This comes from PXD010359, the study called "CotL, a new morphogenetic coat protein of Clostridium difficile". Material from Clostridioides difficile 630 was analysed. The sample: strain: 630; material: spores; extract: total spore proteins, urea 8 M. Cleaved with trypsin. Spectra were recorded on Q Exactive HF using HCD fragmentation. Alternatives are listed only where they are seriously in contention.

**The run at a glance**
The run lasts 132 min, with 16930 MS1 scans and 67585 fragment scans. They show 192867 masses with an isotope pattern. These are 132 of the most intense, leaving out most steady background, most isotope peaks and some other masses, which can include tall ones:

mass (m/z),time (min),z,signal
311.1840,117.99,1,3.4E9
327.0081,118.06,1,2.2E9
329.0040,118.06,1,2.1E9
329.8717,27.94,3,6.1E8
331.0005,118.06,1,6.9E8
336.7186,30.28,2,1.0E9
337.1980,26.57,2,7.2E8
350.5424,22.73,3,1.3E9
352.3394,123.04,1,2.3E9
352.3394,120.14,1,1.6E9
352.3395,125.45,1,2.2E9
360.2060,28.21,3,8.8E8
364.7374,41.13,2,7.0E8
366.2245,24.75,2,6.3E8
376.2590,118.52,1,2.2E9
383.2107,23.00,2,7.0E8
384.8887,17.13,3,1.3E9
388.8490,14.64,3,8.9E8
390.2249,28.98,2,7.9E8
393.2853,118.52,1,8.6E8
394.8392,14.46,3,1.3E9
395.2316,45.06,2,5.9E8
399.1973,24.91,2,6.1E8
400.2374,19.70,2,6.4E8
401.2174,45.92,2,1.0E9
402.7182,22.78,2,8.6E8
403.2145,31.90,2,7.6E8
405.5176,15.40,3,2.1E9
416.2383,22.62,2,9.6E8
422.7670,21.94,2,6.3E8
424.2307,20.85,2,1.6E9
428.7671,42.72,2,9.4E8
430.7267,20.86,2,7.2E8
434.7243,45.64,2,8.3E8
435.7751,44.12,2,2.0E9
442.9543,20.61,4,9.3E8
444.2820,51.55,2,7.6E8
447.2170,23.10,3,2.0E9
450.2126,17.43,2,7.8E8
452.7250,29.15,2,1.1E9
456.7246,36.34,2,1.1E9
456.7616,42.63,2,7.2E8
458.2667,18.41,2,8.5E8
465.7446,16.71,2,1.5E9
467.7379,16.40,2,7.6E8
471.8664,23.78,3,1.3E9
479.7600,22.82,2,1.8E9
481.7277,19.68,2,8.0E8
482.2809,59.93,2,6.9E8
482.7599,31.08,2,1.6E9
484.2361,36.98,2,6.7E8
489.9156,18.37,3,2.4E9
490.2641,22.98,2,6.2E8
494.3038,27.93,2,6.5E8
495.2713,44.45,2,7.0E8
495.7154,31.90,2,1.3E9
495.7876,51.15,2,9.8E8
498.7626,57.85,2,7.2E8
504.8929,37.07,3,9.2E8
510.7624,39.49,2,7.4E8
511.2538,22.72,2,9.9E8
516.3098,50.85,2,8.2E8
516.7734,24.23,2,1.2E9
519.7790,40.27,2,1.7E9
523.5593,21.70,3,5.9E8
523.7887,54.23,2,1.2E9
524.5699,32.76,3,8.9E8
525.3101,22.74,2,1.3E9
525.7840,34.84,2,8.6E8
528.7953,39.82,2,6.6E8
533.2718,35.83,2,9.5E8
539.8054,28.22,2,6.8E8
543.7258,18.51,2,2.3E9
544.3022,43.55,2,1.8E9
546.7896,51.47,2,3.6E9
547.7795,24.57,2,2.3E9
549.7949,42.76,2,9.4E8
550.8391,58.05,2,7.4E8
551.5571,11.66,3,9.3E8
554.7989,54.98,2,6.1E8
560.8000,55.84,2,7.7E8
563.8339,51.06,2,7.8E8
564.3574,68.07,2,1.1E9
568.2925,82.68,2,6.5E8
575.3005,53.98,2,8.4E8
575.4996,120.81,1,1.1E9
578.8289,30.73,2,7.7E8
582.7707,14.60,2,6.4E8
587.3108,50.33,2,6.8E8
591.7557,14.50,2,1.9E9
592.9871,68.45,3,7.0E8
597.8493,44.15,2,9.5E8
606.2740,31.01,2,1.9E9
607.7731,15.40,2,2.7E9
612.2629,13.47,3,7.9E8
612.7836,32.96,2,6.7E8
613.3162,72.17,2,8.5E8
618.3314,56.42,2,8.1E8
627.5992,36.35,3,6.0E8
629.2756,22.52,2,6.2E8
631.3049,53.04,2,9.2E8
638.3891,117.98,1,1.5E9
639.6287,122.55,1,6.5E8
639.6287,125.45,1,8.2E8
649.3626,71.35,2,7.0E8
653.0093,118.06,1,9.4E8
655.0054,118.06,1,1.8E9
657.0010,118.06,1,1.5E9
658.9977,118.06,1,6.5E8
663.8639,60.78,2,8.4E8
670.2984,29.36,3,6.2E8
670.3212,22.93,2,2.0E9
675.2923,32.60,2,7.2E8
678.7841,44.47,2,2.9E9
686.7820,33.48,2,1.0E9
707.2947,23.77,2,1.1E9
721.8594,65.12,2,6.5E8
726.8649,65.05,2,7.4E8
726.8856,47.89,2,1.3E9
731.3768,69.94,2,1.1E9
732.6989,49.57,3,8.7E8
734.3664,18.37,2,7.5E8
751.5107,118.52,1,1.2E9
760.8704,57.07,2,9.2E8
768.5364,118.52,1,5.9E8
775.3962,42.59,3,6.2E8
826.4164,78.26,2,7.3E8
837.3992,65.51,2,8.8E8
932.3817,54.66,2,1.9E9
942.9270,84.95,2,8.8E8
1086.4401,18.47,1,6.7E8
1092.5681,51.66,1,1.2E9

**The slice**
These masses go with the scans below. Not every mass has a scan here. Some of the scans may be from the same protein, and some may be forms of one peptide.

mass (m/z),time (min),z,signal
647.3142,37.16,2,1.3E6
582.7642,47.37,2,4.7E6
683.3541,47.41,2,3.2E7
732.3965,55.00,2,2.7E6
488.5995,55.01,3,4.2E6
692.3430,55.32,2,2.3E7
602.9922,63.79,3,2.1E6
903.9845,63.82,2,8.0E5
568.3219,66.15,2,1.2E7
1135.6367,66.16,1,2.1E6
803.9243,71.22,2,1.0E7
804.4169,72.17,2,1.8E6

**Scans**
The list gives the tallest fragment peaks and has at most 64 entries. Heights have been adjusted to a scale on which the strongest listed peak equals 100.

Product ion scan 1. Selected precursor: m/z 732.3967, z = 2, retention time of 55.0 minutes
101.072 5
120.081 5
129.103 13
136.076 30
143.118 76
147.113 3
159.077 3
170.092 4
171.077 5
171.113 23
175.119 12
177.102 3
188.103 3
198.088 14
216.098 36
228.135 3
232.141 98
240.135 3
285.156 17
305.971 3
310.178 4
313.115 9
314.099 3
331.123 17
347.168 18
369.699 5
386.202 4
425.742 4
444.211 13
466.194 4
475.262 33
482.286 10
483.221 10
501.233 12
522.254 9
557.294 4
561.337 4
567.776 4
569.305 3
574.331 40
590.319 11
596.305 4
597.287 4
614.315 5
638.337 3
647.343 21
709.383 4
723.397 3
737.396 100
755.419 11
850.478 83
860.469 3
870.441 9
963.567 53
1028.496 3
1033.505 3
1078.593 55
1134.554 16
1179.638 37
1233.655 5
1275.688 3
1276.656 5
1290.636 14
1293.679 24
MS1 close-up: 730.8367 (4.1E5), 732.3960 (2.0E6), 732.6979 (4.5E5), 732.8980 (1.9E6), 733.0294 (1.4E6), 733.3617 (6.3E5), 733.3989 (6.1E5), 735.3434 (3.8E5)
Assignment: GINTDLLYVKDGR [99%]
Explained peaks:
136.076  Y immonium
143.118  a2
171.113  b2
175.119  y1
188.103  internal NT-CO
198.088  internal NT-H2O
216.098  internal NT
228.135  internal IN
232.141  y2
285.156  b3
313.115  internal NTD-H2O
331.123  internal NTD
347.168  y3
386.202  b4
425.742  y7++
444.211  internal INTD
475.262  y4
482.286  y8++
483.221  b5-H2O
501.233  b5
574.331  y5
590.319  y10++
596.305  b6-H2O
597.287  b6-NH3
614.315  b6
638.337  y11-H2O++
647.343  y11++
709.383  b7-H2O
723.397  precursor-H2O++
737.396  y6
850.478  y7
963.567  y8
1078.593  y9
1179.638  y10
1276.656  y11-NH3
1293.679  y11

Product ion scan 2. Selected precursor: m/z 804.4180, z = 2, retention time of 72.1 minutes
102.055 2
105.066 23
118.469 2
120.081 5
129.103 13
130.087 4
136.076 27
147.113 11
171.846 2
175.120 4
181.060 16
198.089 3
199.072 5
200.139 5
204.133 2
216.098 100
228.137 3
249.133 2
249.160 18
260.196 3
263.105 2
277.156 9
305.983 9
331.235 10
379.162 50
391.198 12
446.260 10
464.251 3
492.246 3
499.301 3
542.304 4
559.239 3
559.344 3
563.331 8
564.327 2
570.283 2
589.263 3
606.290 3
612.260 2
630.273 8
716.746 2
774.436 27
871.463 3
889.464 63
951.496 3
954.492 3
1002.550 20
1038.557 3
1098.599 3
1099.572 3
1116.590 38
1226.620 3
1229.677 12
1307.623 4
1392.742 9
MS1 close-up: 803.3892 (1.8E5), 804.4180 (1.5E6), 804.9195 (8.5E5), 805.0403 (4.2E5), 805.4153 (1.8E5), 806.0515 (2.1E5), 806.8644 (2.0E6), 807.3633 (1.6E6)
Assignment: SQYININ[+0.9840]SQLDALK [99%]
Explained peaks:
129.103  y1-H2O
130.087  y1-NH3
136.076  Y immonium
147.113  y1
198.089  b2-H2O
199.072  b2-NH3
200.139  internal IN-CO
216.098  b2
228.137  internal IN
249.160  internal YI-CO
260.196  y2
277.156  internal YI
331.235  y3
379.162  b3
391.198  internal YIN
446.260  y4
464.251  a4
492.246  b4
559.344  y5
589.263  b5-NH3
606.290  b5
774.436  y7
889.464  y8
1002.550  y9
1099.572  y10-NH3
1116.590  y10
1229.677  y11
1392.742  y12

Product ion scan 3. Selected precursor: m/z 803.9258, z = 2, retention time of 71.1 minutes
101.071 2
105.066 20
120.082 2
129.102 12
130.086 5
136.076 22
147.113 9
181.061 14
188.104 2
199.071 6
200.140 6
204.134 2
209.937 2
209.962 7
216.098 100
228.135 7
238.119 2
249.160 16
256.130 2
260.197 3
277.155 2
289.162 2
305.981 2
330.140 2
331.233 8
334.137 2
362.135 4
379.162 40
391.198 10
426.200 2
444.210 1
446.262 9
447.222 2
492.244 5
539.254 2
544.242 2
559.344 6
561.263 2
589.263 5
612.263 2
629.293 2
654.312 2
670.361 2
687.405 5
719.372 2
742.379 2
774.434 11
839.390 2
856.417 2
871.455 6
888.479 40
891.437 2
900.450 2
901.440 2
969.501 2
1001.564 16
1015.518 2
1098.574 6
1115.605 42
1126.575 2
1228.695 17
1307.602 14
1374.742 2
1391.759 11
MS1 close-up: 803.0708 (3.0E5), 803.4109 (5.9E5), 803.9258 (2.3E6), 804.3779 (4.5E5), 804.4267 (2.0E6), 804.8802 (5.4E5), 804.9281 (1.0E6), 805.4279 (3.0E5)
Compared with scan 2, the neutral mass is about 0.98 Da lighter. Recurring here: that scan's b3, b4, y1, y2, y3, y4, y5 and y7. Moved by the same mass: scan 2's y8 to 888.479, y9 to 1001.564, y10 to 1115.605, y11 to 1228.695, y12 to 1391.759.
Assignment: SQYININSQLDALK [99%]
Explained peaks:
101.071  Q immonium
129.102  y1-H2O
130.086  y1-NH3
136.076  Y immonium
147.113  y1
188.104  a2
199.071  b2-NH3
200.140  internal IN-CO
216.098  b2
228.135  internal IN
249.160  internal YI-CO
260.197  y2
277.155  internal YI
330.140  internal NSQ
331.233  y3
362.135  b3-NH3
379.162  b3
391.198  internal YIN
444.210  internal SQLD
446.262  y4
492.244  b4
559.344  y5
589.263  b5-NH3
687.405  y6
719.372  b6
774.434  y7
871.455  y8-NH3
888.479  y8
1001.564  y9
1098.574  y10-NH3
1115.605  y10
1228.695  y11
1374.742  y12-NH3
1391.759  y12

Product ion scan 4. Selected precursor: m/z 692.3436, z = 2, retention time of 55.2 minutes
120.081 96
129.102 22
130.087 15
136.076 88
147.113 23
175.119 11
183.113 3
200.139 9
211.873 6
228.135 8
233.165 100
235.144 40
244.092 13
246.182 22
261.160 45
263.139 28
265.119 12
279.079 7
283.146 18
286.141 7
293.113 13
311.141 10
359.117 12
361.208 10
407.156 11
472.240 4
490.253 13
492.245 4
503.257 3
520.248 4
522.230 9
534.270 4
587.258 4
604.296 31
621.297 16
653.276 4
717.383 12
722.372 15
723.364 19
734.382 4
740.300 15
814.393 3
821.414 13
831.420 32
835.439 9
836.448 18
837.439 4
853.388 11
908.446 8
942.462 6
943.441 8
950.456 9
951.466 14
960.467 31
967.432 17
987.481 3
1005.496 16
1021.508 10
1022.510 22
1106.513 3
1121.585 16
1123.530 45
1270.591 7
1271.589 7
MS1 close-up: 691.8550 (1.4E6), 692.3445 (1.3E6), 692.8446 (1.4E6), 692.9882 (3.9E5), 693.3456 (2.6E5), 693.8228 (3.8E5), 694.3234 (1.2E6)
Assignment: IFYENINEDVK [99%]
Explained peaks:
120.081  F immonium
129.102  y1-H2O
130.087  y1-NH3
136.076  Y immonium
147.113  y1
200.139  internal NI-CO
228.135  internal NI
233.165  a2
244.092  internal EN
246.182  y2
261.160  b2
265.119  internal YE-CO
283.146  internal FY-CO
293.113  internal YE
311.141  internal FY
361.208  y3
407.156  internal YEN
472.240  y4-H2O
490.253  y4
604.296  y5
717.383  y6
814.393  y7-NH3
831.420  y7
942.462  y8-H2O
943.441  y8-NH3
960.467  y8
1106.513  y9-NH3
1123.530  y9
1270.591  y10
1271.589  y10 13C

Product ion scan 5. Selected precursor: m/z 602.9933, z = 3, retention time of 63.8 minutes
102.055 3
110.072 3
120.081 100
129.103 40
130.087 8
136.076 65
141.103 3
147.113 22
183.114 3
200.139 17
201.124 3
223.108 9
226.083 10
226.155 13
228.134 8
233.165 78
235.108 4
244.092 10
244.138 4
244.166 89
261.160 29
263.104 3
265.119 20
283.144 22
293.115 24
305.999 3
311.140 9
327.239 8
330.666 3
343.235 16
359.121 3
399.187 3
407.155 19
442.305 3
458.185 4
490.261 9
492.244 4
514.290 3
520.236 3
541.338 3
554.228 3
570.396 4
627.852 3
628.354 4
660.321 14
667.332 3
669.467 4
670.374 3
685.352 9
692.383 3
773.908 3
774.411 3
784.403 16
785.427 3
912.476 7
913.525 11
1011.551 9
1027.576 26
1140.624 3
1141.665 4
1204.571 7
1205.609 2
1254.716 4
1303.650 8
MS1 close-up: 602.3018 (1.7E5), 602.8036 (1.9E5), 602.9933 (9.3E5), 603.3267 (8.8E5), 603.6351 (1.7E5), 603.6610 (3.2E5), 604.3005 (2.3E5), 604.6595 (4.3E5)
Relative to scan 4, the neutral mass is about 423.29 Da heavier. Shared peaks include scan 4's b2 and y1. Moved by the same mass: scan 4's y2 to 669.467 (y6 here), y4 to 913.525 (y8 here), y5 to 1027.576 (y9 here), y7 to 1254.716 (y11 here).
Assignment: IFYENINEDVKVVPK [99%]
Explained peaks:
102.055  E immonium
120.081  F immonium
129.103  y1-H2O
130.087  y1-NH3
136.076  Y immonium
147.113  y1
200.139  internal NI-CO
226.083  internal EN-H2O
226.155  y2-H2O
228.134  internal NI
233.165  a2
244.092  internal EN
244.166  y2
261.160  b2
265.119  internal YE-CO
283.144  internal FY-CO
293.115  internal YE
311.140  internal FY
327.239  internal VKV
343.235  y3
359.121  internal NED
407.155  internal YEN
442.305  y4
458.185  internal NEDV
514.290  y9++
554.228  internal FYEN
570.396  y5
627.852  y11++
628.354  y11++ 13C
669.467  y6
692.383  y12++
773.908  y13++
774.411  y13++ 13C
913.525  y8
1027.576  y9
1254.716  y11

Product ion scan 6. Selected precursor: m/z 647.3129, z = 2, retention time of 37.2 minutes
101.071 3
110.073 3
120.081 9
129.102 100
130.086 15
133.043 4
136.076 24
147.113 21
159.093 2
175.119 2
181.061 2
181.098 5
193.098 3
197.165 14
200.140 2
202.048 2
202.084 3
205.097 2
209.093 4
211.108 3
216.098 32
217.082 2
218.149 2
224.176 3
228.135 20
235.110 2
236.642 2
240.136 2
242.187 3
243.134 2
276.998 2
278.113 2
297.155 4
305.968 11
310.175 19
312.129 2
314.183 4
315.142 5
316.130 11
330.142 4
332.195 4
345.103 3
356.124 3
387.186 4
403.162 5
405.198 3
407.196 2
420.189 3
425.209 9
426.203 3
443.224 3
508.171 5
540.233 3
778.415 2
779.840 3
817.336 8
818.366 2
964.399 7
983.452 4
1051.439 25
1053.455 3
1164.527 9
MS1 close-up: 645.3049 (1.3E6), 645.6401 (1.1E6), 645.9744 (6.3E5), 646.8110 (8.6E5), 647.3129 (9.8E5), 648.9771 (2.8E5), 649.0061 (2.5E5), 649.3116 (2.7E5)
Assignment: KISFYNDDYK selected as M+1 [99%]
Explained peaks:
120.081  F immonium
129.102  y1-H2O
130.086  y1-NH3
136.076  Y immonium
147.113  y1
224.176  b2-H2O
242.187  b2
310.175  y2
345.103  internal NDD
407.196  y3-H2O
425.209  y3
426.203  b7-NH3++
508.171  internal YNDD
540.233  y4
817.336  y6
964.399  y7
983.452  b8
1051.439  y8
1164.527  y9

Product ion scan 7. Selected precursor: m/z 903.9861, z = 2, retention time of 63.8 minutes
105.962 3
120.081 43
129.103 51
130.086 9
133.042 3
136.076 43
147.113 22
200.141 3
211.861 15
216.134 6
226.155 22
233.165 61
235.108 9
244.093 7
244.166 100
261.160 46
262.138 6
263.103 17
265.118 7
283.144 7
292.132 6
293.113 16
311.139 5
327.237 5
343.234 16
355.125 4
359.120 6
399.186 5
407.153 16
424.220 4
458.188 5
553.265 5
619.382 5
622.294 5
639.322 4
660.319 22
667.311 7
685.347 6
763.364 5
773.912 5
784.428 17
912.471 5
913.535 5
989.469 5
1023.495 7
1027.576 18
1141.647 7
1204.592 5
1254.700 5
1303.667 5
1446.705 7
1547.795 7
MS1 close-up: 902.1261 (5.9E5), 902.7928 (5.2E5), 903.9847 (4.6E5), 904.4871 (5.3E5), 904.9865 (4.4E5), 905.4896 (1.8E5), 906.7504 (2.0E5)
Same neutral mass as scan 5, in a different charge state and at about the same time. The peaks in common include that scan's b2, y1, y2, y3, y8, y9, y11 and y13++.
Assignment: IFYENINEDVKVVPK [99%]
Explained peaks:
120.081  F immonium
129.103  y1-H2O
130.086  y1-NH3
136.076  Y immonium
147.113  y1
226.155  y2-H2O
233.165  a2
244.093  internal EN
244.166  y2
261.160  b2
265.118  internal YE-CO
283.144  internal FY-CO
293.113  internal YE
311.139  internal FY
327.237  internal VKV
343.234  y3
359.120  internal NED
407.153  internal YEN
424.220  b3
458.188  internal NEDV
553.265  b4
667.311  b5
763.364  b6-NH3
773.912  y13++
913.535  y8
1027.576  y9
1254.700  y11

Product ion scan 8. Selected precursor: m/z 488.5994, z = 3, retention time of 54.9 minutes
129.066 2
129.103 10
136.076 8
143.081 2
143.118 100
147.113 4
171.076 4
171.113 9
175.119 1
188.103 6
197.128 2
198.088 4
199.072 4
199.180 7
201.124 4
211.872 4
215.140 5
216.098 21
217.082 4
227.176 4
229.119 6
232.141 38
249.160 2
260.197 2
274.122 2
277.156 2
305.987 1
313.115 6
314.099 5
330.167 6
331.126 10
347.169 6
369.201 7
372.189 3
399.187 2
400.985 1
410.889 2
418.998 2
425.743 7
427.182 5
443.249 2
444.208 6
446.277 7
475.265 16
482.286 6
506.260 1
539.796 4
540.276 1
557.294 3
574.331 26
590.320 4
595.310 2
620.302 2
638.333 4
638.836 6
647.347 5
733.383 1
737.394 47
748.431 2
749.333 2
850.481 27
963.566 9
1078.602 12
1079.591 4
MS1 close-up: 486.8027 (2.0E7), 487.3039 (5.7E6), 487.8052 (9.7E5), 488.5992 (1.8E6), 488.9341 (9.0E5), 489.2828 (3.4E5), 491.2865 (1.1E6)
Same neutral mass as scan 1, at another charge and at about the same time. Shared peaks include scan 1's y6, y7, y7++, y8, y8++, y9, y10++ and y11++.
Assignment: GINTDLLYVKDGR [99%]
Explained peaks:
136.076  Y immonium
143.118  a2
171.113  b2
175.119  y1
188.103  internal NT-CO
198.088  internal NT-H2O
199.072  internal TD-H2O
199.180  internal LL-CO
201.124  internal DL-CO
216.098  internal NT
217.082  internal TD
227.176  internal LL
229.119  internal DL
232.141  y2
249.160  internal LY-CO
277.156  internal LY
313.115  internal NTD-H2O
330.167  internal TDL
331.126  internal NTD
347.169  y3
369.201  y6++
425.743  y7++
443.249  internal TDLL
444.208  internal INTD
475.265  y4
482.286  y8++
506.260  internal YVKD
539.796  y9++
574.331  y5
590.320  y10++
638.333  y11-H2O++
638.836  y11-NH3++
647.347  y11++
737.394  y6
850.481  y7
963.566  y8
1078.602  y9

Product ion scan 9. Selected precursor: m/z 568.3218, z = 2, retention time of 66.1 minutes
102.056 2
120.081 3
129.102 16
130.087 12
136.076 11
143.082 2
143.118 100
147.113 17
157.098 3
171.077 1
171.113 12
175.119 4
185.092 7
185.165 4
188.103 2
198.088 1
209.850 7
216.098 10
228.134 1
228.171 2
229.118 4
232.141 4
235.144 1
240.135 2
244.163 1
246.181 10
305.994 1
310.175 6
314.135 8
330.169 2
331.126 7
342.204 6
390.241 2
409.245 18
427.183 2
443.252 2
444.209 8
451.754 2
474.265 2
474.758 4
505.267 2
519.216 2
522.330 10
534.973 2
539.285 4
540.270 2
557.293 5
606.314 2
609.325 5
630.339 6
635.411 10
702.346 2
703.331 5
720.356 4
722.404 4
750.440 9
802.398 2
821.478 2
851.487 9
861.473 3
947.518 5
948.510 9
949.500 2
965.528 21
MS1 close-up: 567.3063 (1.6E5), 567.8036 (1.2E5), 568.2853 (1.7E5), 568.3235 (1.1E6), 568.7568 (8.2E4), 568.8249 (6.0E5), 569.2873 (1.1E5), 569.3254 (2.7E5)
Compared with scan 8, this peptide measures about 328.15 Da lighter. Recurring here: scan 8's b2. Moved by the same mass: scan 8's y4 to 147.113 (y1 here), y5 to 246.181 (y2 here), y6 to 409.245 (y3 here), y7 to 522.330 (y4 here), y8 to 635.411 (y5 here).
Assignment: GINTDLLYVK [99%]
Explained peaks:
129.102  y1-H2O
130.087  y1-NH3
136.076  Y immonium
143.118  a2
147.113  y1
171.113  b2
188.103  internal NT-CO
198.088  internal NT-H2O
216.098  internal NT
228.134  internal IN
228.171  y2-H2O
229.118  internal DL
246.181  y2
331.126  internal NTD
342.204  internal DLL
390.241  internal LLY
409.245  y3
443.252  internal TDLL
444.209  internal INTD
474.265  y8-H2O++
474.758  y8-NH3++
505.267  internal DLLY
522.330  y4
635.411  y5
750.440  y6
851.487  y7
947.518  y8-H2O
948.510  y8-NH3
965.528  y8

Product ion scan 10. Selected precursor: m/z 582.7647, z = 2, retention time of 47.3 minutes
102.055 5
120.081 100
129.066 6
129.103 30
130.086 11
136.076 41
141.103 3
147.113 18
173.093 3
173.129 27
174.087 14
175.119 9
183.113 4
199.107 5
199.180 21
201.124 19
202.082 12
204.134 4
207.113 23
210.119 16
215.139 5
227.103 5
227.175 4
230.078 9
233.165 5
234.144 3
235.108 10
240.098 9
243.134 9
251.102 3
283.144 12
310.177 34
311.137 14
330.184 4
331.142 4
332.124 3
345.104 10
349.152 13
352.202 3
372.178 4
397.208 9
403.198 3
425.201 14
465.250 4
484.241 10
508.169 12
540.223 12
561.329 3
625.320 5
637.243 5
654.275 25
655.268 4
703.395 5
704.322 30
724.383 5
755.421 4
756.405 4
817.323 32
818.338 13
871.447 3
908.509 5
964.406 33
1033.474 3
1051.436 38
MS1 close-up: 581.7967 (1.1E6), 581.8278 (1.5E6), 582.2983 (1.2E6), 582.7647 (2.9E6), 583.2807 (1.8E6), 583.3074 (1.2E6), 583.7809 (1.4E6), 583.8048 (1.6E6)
Assignment: ISFYNDDYK [99%]
Explained peaks:
120.081  F immonium
129.103  y1-H2O
130.086  y1-NH3
136.076  Y immonium
147.113  y1
173.129  a2
183.113  b2-H2O
201.124  b2
207.113  internal SF-CO
230.078  internal ND
235.108  internal SF
283.144  internal FY-CO
310.177  y2
311.137  internal FY
330.184  b3-H2O
345.104  internal NDD
425.201  y3
508.169  internal YNDD
637.243  y5-NH3
654.275  y5
964.406  y7
1051.436  y8
Apparently also in the isolation window: NSFIGYSYSK (2+), giving b2 202.082, y2 234.144, b3 349.152, y3 397.208, y4 484.241, y6 704.322

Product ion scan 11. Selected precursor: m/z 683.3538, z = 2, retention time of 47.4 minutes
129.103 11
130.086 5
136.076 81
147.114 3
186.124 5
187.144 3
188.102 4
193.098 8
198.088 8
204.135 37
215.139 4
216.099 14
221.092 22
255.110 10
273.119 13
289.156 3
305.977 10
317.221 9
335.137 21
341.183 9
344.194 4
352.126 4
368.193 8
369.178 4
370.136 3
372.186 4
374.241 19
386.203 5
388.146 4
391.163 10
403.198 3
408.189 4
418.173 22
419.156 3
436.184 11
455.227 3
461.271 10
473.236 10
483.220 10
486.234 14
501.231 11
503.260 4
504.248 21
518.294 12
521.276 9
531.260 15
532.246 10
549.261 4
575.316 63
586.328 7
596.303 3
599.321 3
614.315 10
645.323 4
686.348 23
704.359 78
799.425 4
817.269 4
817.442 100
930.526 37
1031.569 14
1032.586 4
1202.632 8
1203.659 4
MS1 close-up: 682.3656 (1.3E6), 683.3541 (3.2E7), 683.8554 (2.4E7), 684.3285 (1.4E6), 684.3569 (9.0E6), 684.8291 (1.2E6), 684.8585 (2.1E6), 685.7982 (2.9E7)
Assignment: YGNTLIEGGSGIGK [99%]
Explained peaks:
129.103  y1-H2O
130.086  y1-NH3
136.076  Y immonium
147.114  y1
186.124  y2-H2O
187.144  internal TL-CO
188.102  internal NT-CO
193.098  a2
198.088  internal NT-H2O
204.135  y2
215.139  internal TL
216.099  internal NT
221.092  b2
255.110  internal GNT-H2O
273.119  internal GNT
317.221  y3
335.137  b3
374.241  y4
386.203  internal GNTL
408.189  a4
418.173  b4-H2O
419.156  b4-NH3
436.184  b4
461.271  y5
518.294  y6
531.260  b5-H2O
532.246  b5-NH3
575.316  y7
645.323  b6-NH3
686.348  y8-H2O
704.359  y8
799.425  y9-H2O
817.442  y9
930.526  y10
1031.569  y11
1202.632  y13

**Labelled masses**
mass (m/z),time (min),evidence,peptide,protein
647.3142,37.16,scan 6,KISFYNDDYK selected as M+1,"DNA helicase, UvrD/REP type (Q18BJ7)"
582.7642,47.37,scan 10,ISFYNDDYK,"DNA helicase, UvrD/REP type (Q18BJ7)"
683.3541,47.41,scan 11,YGNTLIEGGSGIGK,"DNA helicase, UvrD/REP type (Q18BJ7)"
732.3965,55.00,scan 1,GINTDLLYVKDGR,"DNA helicase, UvrD/REP type (Q18BJ7)"
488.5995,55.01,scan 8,GINTDLLYVKDGR,"DNA helicase, UvrD/REP type (Q18BJ7)"
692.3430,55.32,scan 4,IFYENINEDVK,"DNA helicase, UvrD/REP type (Q18BJ7)"
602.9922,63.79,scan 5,IFYENINEDVKVVPK,"DNA helicase, UvrD/REP type (Q18BJ7)"
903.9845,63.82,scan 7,IFYENINEDVKVVPK,"DNA helicase, UvrD/REP type (Q18BJ7)"
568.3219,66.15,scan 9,GINTDLLYVK,"DNA helicase, UvrD/REP type (Q18BJ7)"
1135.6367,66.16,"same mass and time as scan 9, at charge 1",GINTDLLYVK,"DNA helicase, UvrD/REP type (Q18BJ7)"
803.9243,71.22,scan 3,SQYININSQLDALK,"DNA helicase, UvrD/REP type (Q18BJ7)"
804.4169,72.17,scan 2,SQYININ[+0.9840]SQLDALK,"DNA helicase, UvrD/REP type (Q18BJ7)"

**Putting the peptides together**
- Scans 1, 2, 3, 4, 5, 6, 7, 8, 9, 10 and 11: 8 peptides of DNA helicase, UvrD/REP type (CD630_13300, Q18BJ7). These scans cover residues 2-15, 22-36, 42-54, 178-187 and 206-219 of its 593 residues.